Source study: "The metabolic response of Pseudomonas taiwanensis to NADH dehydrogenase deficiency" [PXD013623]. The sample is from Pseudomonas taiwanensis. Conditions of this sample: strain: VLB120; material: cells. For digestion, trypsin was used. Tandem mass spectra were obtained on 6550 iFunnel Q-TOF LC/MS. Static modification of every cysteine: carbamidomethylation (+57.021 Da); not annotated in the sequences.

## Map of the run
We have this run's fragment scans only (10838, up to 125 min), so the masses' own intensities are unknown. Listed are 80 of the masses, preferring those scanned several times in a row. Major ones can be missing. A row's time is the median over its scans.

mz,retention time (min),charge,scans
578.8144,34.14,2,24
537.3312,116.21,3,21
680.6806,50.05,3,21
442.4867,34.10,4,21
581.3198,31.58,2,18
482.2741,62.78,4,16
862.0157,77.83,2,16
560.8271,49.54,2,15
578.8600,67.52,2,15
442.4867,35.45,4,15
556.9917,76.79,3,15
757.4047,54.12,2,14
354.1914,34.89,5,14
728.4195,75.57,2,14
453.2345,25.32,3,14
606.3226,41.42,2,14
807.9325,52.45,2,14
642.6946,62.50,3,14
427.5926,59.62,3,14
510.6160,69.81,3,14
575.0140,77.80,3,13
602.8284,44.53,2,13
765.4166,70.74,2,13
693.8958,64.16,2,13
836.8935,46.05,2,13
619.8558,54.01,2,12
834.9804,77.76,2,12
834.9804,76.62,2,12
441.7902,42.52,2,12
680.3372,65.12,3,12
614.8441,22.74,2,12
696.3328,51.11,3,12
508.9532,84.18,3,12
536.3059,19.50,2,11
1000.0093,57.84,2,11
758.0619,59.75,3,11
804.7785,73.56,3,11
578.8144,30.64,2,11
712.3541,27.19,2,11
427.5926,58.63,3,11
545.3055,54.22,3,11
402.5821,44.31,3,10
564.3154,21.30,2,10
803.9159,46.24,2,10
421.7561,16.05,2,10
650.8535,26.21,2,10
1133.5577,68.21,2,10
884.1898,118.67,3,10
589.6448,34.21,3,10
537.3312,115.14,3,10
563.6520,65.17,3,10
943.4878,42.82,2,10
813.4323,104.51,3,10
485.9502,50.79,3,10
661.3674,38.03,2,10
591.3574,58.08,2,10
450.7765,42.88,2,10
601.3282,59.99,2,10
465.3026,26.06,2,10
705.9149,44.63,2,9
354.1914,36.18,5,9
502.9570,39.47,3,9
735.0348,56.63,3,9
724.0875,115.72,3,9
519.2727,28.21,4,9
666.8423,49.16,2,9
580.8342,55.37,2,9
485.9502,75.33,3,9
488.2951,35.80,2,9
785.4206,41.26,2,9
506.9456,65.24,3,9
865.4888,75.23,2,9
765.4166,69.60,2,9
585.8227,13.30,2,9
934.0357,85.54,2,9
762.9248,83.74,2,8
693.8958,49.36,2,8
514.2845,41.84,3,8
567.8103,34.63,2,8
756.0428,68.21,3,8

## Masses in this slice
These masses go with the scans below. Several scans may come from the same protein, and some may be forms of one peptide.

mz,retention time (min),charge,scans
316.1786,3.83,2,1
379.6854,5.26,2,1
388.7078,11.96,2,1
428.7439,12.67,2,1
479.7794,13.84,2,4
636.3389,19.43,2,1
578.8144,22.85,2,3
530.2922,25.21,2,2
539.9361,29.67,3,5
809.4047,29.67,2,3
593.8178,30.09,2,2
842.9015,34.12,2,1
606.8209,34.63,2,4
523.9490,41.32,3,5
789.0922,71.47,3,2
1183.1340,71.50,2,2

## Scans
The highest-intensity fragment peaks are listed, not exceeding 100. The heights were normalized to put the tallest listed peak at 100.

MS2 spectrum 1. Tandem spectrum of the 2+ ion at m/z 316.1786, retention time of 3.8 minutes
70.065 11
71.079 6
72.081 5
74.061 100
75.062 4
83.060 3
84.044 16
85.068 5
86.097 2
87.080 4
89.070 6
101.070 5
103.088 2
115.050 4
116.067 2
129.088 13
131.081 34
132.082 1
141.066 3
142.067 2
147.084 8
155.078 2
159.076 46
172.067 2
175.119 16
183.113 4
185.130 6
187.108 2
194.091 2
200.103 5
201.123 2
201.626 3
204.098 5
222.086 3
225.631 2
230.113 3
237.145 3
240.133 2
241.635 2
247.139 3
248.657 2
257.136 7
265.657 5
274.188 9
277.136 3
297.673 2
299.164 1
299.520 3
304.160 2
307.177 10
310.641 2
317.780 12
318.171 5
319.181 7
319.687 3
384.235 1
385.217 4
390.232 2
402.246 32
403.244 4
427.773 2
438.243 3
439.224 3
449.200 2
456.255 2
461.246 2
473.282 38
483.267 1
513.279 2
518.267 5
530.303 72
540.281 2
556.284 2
Peak identities: none
Call: unknown

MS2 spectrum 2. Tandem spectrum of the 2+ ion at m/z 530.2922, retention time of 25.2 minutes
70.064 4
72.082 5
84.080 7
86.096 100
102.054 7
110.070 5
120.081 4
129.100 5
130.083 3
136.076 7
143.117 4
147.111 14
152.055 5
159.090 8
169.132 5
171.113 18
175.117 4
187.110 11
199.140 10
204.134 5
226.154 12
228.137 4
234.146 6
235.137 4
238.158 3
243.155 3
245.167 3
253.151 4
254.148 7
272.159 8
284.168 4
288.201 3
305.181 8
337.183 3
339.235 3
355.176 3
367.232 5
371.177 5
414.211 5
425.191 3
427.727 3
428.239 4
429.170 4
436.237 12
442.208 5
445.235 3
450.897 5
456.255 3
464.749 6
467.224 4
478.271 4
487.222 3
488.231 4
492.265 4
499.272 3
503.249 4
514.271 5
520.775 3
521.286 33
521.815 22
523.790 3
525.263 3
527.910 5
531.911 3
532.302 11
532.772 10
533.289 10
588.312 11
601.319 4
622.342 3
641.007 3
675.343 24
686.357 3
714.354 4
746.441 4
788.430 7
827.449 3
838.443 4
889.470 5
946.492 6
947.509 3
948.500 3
Peak identities:
- 147.111: y1 +K
- 234.146: y2 +S
- 305.181: y3 +A
- 588.312: y5 +PW
- 675.343: y6 +S
- 788.430: y7 +I
- 889.470: y8 +T
- 445.235: y8²⁺
- 946.492: y9 +G
- 171.113: b2 +LG
- 272.159: b3 +T
- 129.100: y1-H2O
- 436.237: y8-H2O²⁺
- 464.749: y9-H2O²⁺
- 254.148: b3-H2O
- 367.232: b4-H2O
- 143.117: a2
- 521.286: prec-H2O²⁺
- 355.176: internal PWA
- 442.208: internal SPWA
- 70.064: immonium P
- 84.080: immonium K-NH3
- 86.096: immonium L/I
- 159.090: immonium W
Call: LGTISPWASK, probability 99%
Protein: Phosphoribosylformylglycinamidine synthase (purL, A0A7L9GGB0)

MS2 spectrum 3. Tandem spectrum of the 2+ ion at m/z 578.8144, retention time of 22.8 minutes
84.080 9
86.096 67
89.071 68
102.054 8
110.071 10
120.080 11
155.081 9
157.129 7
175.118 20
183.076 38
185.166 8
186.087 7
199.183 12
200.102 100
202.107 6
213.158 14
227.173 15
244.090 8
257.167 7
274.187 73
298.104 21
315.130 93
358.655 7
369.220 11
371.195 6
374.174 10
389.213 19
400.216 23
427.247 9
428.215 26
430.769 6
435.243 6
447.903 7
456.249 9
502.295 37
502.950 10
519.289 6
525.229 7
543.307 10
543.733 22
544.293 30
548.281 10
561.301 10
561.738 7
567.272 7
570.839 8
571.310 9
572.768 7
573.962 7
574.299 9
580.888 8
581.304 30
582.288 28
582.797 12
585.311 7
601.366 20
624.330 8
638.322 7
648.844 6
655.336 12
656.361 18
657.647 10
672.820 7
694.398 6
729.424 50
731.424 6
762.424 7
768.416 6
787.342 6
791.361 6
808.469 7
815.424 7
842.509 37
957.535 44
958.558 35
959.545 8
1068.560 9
Peak identities:
- 175.118: y1 +R
- 274.187: y2 +V
- 389.213: y3 +D
- 502.295: y4 +I
- 601.366: y5 +V
- 729.424: y6 +Q
- 842.509: y7 +I
- 957.535: y8 +D
- 200.102: b2 +AQ
- 315.130: b3 +D
- 428.215: b4 +I
- 655.336: b6 +QV
- 1068.560: y9-NH3
- 183.076: b2-NH3
- 298.104: b3-NH3
- 400.216: a4
- 185.166: internal VI-CO
- 213.158: internal VI
- 244.090: internal QD
- 86.096: immonium L/I
Call: AQDIQVIDVR, probability 99%
Protein: Ribosomal silencing factor RsfS (rsfS, A0A7L9GKS4)

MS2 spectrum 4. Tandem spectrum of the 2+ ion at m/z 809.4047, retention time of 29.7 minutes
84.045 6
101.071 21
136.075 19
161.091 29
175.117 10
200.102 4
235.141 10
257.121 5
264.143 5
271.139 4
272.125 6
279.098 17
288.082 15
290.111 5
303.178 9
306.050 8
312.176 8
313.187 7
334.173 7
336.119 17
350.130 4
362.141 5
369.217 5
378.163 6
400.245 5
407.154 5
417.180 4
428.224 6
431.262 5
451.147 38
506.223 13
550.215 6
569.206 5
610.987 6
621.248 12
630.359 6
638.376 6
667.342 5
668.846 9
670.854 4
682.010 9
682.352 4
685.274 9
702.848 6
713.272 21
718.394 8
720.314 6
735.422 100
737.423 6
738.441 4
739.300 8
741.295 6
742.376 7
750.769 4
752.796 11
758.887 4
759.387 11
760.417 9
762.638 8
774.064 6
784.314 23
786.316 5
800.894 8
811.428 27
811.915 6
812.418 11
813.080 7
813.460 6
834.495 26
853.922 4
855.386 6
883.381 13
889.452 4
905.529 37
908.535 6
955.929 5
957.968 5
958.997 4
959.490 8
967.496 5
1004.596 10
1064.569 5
Peak identities:
- 175.117: y1 +R
- 312.176: y2 +H
- 638.376: y5 +VNI
- 735.422: y6 +P
- 834.495: y7 +V
- 905.529: y8 +A
- 1004.596: y9 +V
- 279.098: b2 +YD
- 336.119: b3 +G
- 451.147: b4 +D
- 713.272: b6 +YV
- 784.314: b7 +A
- 883.381: b8 +V
- 718.394: y6-NH3
- 855.386: a8
- 800.894: prec-NH3²⁺
- 288.082: internal DGD
- 334.173: internal YVA
- 378.163: internal DYV
- 136.075: immonium Y
Call: YDGDYVAVPVNIHR, probability 99%
Protein: Carbohydrate ABC transporter substrate-binding protein (HU747_07625, A0ABR6V4P1)

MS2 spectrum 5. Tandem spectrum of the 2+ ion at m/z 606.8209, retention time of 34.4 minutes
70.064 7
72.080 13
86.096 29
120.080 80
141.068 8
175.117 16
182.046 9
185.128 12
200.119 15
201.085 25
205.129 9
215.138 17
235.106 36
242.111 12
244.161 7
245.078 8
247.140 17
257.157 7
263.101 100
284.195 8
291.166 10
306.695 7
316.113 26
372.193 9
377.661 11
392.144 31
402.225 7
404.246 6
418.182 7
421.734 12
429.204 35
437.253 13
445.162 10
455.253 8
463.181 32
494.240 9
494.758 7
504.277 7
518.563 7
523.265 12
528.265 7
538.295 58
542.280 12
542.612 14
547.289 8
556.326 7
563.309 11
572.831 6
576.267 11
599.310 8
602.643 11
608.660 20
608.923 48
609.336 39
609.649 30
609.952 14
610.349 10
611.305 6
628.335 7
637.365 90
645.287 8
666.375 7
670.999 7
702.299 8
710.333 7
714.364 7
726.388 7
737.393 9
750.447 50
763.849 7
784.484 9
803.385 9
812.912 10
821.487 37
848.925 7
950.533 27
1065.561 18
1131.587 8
Peak identities:
- 175.117: y1 +R
- 437.253: y3 +YV
- 538.295: y4 +T
- 637.365: y5 +V
- 750.447: y6 +I
- 821.487: y7 +A
- 950.533: y8 +E
- 1065.561: y9 +D
- 263.101: b2 +FD
- 392.144: b3 +E
- 463.181: b4 +A
- 576.267: b5 +I
- 257.157: y2-NH3
- 235.106: a2
- 185.128: internal AI
- 201.085: internal EA
- 245.078: internal DE
- 284.195: internal AIV
- 316.113: internal DEA
- 72.080: immonium V
- 86.096: immonium L/I
- 120.080: immonium F
Call: FDEAIVTYVR, probability 90%
Protein: Rod shape-determining protein (HU747_07275, A0ABR6V4I2)

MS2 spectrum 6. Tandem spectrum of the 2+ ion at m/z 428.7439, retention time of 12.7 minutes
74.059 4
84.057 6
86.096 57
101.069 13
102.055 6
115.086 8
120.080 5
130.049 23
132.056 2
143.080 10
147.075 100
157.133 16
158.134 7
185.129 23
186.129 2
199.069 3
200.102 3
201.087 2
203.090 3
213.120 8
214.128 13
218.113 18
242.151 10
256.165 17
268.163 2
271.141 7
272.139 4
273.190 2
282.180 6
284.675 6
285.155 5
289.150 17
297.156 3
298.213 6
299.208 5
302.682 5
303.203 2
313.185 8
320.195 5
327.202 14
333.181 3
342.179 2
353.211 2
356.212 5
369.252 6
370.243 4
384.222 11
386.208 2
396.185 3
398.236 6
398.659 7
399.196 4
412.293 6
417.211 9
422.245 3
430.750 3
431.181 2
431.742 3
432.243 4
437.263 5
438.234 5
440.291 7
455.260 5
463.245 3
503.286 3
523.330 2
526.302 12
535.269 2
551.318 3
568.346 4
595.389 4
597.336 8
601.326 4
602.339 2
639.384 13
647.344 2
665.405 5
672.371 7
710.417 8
Peak identities:
- 147.075: y1 +Q
- 218.113: y2 +A
- 289.150: y3 +A
- 417.211: y4 +Q
- 601.326: y6 +AI
- 672.371: y7 +A
- 185.129: b2 +LA
- 256.165: b3 +A
- 327.202: b4 +A
- 440.291: b5 +I
- 568.346: b6 +Q
- 639.384: b7 +A
- 710.417: b8 +A
- 130.049: y1-NH3
- 200.102: y2-H2O
- 201.087: y2-NH3
- 271.141: y3-H2O
- 399.196: y4-H2O
- 551.318: b6-NH3
- 157.133: a2
- 299.208: a4
- 412.293: a5
- 115.086: internal AA-CO
- 143.080: internal AA
- 242.151: internal IQ
- 313.185: internal AIQ
- 384.222: internal AAIQ
- 86.096: immonium L/I
- 101.069: immonium Q
Call: LAAAIQAAQ, probability 99%
Protein: Carbohydrate ABC transporter substrate-binding protein (HU747_07625, A0ABR6V4P1)

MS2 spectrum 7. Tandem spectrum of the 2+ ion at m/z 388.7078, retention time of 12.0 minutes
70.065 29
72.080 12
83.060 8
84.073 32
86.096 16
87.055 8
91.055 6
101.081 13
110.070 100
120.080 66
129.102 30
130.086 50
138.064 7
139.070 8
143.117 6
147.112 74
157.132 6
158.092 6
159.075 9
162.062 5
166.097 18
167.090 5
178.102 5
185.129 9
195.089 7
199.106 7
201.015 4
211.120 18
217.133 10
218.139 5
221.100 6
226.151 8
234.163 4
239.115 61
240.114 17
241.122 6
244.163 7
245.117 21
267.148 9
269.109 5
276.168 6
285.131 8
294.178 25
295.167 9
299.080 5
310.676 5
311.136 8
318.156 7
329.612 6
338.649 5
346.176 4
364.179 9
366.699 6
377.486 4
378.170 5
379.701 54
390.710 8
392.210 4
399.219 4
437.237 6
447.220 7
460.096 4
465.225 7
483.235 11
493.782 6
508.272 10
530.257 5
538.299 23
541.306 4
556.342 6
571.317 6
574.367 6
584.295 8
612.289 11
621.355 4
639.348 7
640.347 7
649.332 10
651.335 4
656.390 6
Peak identities: none
Call: none found

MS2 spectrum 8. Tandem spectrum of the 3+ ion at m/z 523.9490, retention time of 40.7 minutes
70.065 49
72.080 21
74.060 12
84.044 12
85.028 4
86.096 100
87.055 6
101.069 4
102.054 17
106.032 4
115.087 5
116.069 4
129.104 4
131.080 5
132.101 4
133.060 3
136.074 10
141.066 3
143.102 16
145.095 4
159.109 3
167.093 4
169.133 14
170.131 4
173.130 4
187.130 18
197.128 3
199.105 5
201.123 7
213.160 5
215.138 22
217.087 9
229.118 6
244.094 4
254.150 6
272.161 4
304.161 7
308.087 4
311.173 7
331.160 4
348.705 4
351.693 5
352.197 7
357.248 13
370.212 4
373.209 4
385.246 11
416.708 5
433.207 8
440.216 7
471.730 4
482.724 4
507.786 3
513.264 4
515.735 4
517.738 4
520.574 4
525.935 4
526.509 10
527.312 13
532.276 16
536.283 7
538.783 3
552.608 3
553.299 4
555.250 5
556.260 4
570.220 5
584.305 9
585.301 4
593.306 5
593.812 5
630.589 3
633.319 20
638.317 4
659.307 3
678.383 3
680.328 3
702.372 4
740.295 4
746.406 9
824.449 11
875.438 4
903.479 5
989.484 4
Peak identities: none
Call: unidentified

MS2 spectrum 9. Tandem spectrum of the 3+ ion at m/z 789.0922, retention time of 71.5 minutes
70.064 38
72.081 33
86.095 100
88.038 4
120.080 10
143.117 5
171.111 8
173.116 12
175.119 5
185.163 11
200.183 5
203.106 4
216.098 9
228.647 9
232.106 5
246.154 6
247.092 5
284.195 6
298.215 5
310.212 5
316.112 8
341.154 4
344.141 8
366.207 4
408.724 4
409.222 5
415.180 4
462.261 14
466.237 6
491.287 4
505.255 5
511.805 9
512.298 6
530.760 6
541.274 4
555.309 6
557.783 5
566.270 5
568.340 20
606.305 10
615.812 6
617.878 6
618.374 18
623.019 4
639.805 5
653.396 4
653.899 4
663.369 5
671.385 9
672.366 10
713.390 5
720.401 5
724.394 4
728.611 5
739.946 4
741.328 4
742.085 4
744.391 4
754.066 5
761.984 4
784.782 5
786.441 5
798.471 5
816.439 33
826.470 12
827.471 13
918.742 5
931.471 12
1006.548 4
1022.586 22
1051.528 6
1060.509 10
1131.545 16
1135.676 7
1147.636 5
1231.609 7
Peak identities:
- 175.119: y1 +R
- 246.154: y2 +A
- 173.116: y3²⁺ +V
- 505.255: y4 +C
- 606.305: y5 +T
- 816.439: y7 +PL
- 408.724: y7²⁺
- 931.471: y8 +D
- 466.237: y8²⁺
- 1060.509: y9 +E
- 530.760: y9²⁺
- 1131.545: y10 +A
- 566.270: y10²⁺
- 615.812: y11²⁺ +V
- 298.215: b3 +LLA
- 555.309: b5 +QE
- 713.390: b7 +TG
- 826.470: b8 +L
- 1022.586: b10 +PV
- 1135.676: b11 +I
- 798.471: a8
- 284.195: internal IVA
- 310.212: internal LPV
- 415.180: internal VAED
- 70.064: immonium P
- 72.081: immonium V
- 86.095: immonium L/I
- 88.038: immonium D
Call: LLAQETGLPVIVAEDPLTCVAR, probability 99%
Protein: Rod shape-determining protein (HU747_07275, A0ABR6V4I2)

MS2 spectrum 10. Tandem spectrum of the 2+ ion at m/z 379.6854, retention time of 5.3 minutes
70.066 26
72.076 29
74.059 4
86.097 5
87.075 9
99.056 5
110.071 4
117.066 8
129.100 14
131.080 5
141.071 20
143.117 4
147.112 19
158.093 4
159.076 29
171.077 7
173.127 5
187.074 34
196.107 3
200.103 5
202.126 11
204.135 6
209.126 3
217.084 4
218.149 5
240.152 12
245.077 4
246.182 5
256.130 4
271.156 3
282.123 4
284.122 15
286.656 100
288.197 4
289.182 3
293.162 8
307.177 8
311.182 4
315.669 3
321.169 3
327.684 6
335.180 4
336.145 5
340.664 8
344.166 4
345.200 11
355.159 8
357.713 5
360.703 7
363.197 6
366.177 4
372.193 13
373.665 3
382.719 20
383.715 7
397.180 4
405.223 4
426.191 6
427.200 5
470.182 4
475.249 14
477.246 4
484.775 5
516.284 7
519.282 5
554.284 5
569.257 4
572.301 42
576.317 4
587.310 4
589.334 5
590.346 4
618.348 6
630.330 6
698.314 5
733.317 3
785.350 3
Peak identities:
- 147.112: y1 +K
- 218.149: y2 +A
- 289.182: y3 +A
- 475.249: y5 +AD
- 572.301: y6 +P
- 286.656: y6²⁺
- 344.166: y7²⁺ +D
- 187.074: b2 +AD
- 284.122: b3 +P
- 355.159: b4 +A
- 470.182: b5 +D
- 129.100: y1-H2O
- 554.284: y6-H2O
- 159.076: a2
- 256.130: a3
- 70.066: immonium P
Call: ADPADAAK, probability 99%
Protein: Carbohydrate ABC transporter substrate-binding protein (HU747_07625, A0ABR6V4P1)

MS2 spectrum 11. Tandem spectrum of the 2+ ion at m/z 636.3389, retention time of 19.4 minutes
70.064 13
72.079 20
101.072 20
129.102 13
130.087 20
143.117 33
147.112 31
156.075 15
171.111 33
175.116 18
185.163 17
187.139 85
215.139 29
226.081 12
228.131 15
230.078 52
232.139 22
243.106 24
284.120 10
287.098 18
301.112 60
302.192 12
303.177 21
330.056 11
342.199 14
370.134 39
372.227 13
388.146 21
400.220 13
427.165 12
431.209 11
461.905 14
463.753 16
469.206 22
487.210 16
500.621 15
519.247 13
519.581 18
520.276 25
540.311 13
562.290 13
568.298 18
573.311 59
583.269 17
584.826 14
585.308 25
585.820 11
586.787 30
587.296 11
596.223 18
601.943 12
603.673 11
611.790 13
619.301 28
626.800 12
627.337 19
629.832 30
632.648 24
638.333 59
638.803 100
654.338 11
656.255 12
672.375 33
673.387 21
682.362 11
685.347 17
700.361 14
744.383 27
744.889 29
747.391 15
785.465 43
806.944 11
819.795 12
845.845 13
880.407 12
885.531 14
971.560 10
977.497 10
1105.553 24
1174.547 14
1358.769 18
Peak identities:
- 175.116: y1 +R
- 232.139: y2 +G
- 303.177: y3 +A
- 573.311: y6 +GNV
- 672.375: y7 +V
- 785.465: y8 +I
- 971.560: y10 +SV
- 230.078: b2 +DN
- 301.112: b3 +A
- 388.146: b4 +S
- 487.210: b5 +V
- 370.134: b4-H2O
- 469.206: b5-H2O
- 583.269: b6-NH3
- 627.337: prec-H2O²⁺
- 72.079: immonium V
Call: DNASVIVGNVAGR, probability 99%
Protein: Phosphoribosylformylglycinamidine synthase (purL, A0A7L9GGB0)

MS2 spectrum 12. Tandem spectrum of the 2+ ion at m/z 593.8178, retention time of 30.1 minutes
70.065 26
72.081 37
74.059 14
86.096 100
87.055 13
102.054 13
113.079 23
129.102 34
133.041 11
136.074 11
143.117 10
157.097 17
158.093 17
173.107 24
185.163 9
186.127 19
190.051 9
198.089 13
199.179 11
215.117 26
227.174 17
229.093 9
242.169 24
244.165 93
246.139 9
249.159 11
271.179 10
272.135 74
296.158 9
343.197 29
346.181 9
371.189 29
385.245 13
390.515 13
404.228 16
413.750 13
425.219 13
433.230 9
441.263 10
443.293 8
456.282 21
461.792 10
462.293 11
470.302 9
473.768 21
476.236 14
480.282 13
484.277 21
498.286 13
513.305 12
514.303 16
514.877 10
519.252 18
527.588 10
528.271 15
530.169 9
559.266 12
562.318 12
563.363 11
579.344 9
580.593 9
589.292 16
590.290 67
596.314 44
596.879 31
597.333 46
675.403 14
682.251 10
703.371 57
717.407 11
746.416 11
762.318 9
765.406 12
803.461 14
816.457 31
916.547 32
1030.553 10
Peak identities:
- 404.228: y4
- 519.252: y5 +D
- 590.290: y6 +A
- 703.371: y7 +I
- 816.457: y8 +L
- 1030.553: y10 +DV
- 157.097: b2 +GV
- 371.189: b4 +DV
- 484.277: b5 +L
- 158.093: y1-NH3
- 215.117: y2-NH3
- 579.344: b6-H2O
- 765.406: b8-H2O
- 129.102: a2
- 343.197: a4
- 456.282: a5
- 72.081: immonium V
- 74.059: immonium T
- 86.096: immonium L/I
Call: GVDVLIADTAGR, probability 99%
Protein: Signal recognition particle receptor FtsY (ftsY, A0ABR6V224)

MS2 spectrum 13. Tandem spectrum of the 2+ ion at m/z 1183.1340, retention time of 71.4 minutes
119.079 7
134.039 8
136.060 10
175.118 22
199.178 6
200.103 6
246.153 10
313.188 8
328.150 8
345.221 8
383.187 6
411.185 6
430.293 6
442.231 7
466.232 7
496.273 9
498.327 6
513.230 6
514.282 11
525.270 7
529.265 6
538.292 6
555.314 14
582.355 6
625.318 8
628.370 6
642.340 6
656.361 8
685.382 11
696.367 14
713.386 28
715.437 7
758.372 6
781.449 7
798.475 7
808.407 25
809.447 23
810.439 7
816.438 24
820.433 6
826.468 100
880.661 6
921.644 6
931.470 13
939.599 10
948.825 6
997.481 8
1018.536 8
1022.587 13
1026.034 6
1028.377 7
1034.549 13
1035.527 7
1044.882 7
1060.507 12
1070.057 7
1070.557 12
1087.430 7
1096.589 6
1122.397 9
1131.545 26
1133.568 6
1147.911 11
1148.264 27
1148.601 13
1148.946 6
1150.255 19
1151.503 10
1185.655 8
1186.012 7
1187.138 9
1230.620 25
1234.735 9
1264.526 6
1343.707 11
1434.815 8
Same neutral mass as scan 9, at another charge and at about the same time. Shared peaks include that scan's b8, b10, y1, y2, y7, y8, y9 and y10.
Peak identities:
- 175.118: y1 +R
- 246.153: y2 +A
- 345.221: y3 +V
- 816.438: y7
- 931.470: y8 +D
- 1060.507: y9 +E
- 1131.545: y10 +A
- 1230.620: y11 +V
- 1343.707: y12 +I
- 1034.549: y19²⁺
- 1070.057: y20²⁺ +A
- 555.314: b5
- 656.361: b6 +T
- 713.386: b7 +G
- 826.468: b8 +L
- 1022.587: b10 +PV
- 1234.735: b12 +IV
- 1434.815: b14 +AE
- 1026.034: y19-NH3²⁺
- 538.292: b5-NH3
- 696.367: b7-NH3
- 809.447: b8-NH3
- 199.178: a2
- 628.370: a6
- 685.382: a7
- 798.475: a8
- 200.103: internal AQ
- 313.188: internal LAQ
- 442.231: internal LAQE
- 1070.557: y20²⁺ iso1
Call: LLAQETGLPVIVAEDPLTCVAR, probability 99%
Protein: Rod shape-determining protein (HU747_07275, A0ABR6V4I2)

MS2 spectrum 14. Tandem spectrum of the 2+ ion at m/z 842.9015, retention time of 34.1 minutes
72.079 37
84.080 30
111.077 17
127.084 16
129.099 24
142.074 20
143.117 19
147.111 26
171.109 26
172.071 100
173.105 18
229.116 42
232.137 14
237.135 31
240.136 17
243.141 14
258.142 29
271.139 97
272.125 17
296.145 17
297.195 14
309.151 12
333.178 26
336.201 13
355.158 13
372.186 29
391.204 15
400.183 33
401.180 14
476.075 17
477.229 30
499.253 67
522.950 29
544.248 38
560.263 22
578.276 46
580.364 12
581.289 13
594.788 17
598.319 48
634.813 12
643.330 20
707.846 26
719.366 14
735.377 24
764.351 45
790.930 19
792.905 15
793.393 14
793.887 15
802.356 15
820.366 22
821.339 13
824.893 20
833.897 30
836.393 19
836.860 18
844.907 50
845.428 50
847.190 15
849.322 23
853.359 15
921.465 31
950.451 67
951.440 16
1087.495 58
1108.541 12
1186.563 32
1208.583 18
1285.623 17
Peak identities:
- 147.111: y1 +K
- 333.178: y3 +GE
- 477.229: y5 +SG
- 578.276: y6 +T
- 764.351: y7 +W
- 950.451: y8 +W
- 1087.495: y9 +H
- 544.248: y9²⁺
- 1186.563: y10 +V
- 1285.623: y11 +V
- 643.330: y11²⁺
- 707.846: y12²⁺ +E
- 172.071: b2 +GN
- 271.139: b3 +V
- 400.183: b4 +E
- 499.253: b5 +V
- 598.319: b6 +V
- 735.377: b7 +H
- 921.465: b8 +W
- 1208.583: b10 +WT
- 258.142: y2-H2O
- 372.186: y4-H2O
- 560.263: y6-H2O
- 634.813: y11-NH3²⁺
- 581.289: b6-NH3
- 243.141: a3
- 833.897: prec-H2O²⁺
- 229.116: internal VE
- 237.135: internal VH
- 336.201: internal VVH
- 72.079: immonium V
- 84.080: immonium K-NH3
Call: GNVEVVHWWTSGGEK, probability 99%
Protein: Carbohydrate ABC transporter substrate-binding protein (HU747_07625, A0ABR6V4P1)

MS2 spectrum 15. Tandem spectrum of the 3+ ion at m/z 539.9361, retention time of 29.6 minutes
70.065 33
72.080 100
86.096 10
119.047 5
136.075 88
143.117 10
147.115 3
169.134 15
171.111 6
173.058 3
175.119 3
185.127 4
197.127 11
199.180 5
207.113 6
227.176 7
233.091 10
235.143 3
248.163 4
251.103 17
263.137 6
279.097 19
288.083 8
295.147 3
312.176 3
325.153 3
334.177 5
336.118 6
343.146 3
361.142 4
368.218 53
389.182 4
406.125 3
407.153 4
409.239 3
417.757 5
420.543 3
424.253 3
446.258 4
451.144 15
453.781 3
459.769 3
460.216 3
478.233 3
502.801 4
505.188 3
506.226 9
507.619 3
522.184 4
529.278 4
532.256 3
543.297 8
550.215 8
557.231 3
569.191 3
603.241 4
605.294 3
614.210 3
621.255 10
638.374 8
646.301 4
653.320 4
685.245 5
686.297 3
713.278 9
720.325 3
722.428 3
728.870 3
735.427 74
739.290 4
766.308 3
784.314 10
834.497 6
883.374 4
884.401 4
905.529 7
The same neutral mass as scan 4, in a different charge state and at about the same time. Shared peaks include that scan's b7, b8, y1, y2, y5, y6, y7 and y8.
Peak identities:
- 175.119: y1 +R
- 312.176: y2 +H
- 638.374: y5 +VNI
- 735.427: y6 +P
- 368.218: y6²⁺
- 834.497: y7 +V
- 417.757: y7²⁺
- 905.529: y8 +A
- 502.801: y9²⁺ +V
- 279.097: b2 +YD
- 336.118: b3 +G
- 451.144: b4 +D
- 614.210: b5 +Y
- 713.278: b6 +V
- 784.314: b7 +A
- 883.374: b8 +V
- 295.147: y2-NH3
- 409.239: y7-NH3²⁺
- 766.308: b7-H2O
- 251.103: a2
- 143.117: internal VA-CO
- 169.134: internal VP-CO
- 171.111: internal VA
- 197.127: internal VP
- 235.143: internal YV-CO
- 263.137: internal YV
- 288.083: internal DGD
- 334.177: internal YVA
- 424.253: internal PVNI
- 70.065: immonium P
- 72.080: immonium V
- 86.096: immonium L/I
- 136.075: immonium Y
Call: YDGDYVAVPVNIHR, probability 99%
Protein: Carbohydrate ABC transporter substrate-binding protein (HU747_07625, A0ABR6V4P1)

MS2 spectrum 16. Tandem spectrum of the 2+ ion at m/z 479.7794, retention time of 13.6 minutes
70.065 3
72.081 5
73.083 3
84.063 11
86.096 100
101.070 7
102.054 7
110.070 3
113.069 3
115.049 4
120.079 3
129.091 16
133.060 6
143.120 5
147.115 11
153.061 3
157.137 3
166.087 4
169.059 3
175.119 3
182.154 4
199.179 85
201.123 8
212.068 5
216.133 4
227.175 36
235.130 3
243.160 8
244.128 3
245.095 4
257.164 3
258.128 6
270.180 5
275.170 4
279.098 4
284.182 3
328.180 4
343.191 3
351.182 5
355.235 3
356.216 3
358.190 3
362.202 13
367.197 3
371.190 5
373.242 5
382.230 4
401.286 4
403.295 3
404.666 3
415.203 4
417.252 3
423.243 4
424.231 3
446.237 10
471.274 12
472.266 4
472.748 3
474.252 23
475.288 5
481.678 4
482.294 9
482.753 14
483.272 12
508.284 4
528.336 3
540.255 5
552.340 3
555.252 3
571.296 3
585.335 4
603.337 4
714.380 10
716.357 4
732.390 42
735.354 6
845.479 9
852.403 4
Peak identities:
- 147.115: y1 +K
- 275.170: y2 +Q
- 362.202: y3 +S
- 475.288: y4 +L
- 603.337: y5 +Q
- 732.390: y6 +E
- 845.479: y7 +L
- 423.243: y7²⁺
- 227.175: b2 +LL
- 356.216: b3 +E
- 585.335: y5-H2O
- 714.380: y6-H2O
- 358.190: y6-NH3²⁺
- 199.179: a2
- 471.274: prec-NH3²⁺
- 201.123: internal LS
- 371.190: internal LEQ
- 86.096: immonium L/I
- 101.070: immonium Q
- 102.054: immonium E
Call: LLEQLSQK, probability 99%
Protein: Phosphoribosylformylglycinamidine synthase (purL, A0A7L9GGB0)

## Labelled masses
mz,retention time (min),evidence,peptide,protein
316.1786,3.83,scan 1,unknown,-
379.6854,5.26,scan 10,ADPADAAK,Carbohydrate ABC transporter substrate-binding protein (A0ABR6V4P1)
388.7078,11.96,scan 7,unknown,-
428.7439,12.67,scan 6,LAAAIQAAQ,Carbohydrate ABC transporter substrate-binding protein (A0ABR6V4P1)
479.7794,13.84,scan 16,LLEQLSQK,purL
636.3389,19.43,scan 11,DNASVIVGNVAGR,purL
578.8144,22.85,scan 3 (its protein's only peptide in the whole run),AQDIQVIDVR,rsfS (rests on one peptide)
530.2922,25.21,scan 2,LGTISPWASK,purL
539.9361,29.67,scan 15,YDGDYVAVPVNIHR,Carbohydrate ABC transporter substrate-binding protein (A0ABR6V4P1)
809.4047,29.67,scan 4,YDGDYVAVPVNIHR,Carbohydrate ABC transporter substrate-binding protein (A0ABR6V4P1)
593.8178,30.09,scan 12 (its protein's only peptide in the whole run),GVDVLIADTAGR,ftsY (rests on one peptide)
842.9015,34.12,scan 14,GNVEVVHWWTSGGEK,Carbohydrate ABC transporter substrate-binding protein (A0ABR6V4P1)
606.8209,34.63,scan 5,FDEAIVTYVR,Rod shape-determining protein (A0ABR6V4I2)
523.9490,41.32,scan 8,unknown,-
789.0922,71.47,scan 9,LLAQETGLPVIVAEDPLTCVAR,Rod shape-determining protein (A0ABR6V4I2)
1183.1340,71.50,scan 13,LLAQETGLPVIVAEDPLTCVAR,Rod shape-determining protein (A0ABR6V4I2)

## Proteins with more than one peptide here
- Scans 2, 11 and 16: 3 peptides of Phosphoribosylformylglycinamidine synthase (purL, A0A7L9GGB0). These scans cover residues 18-25, 80-89 and 256-268 of its 1299 residues.
- Scans 4, 6, 10, 14 and 15: 4 peptides of Carbohydrate ABC transporter substrate-binding protein (HU747_07625, A0ABR6V4P1). These scans cover residues 28-42, 133-146, 411-418 and 420-428 of its 428 residues.
- Scans 5, 9 and 13: 2 peptides of Rod shape-determining protein (HU747_07275, A0ABR6V4I2). These scans cover residues 192-201 and 304-325 of its 345 residues.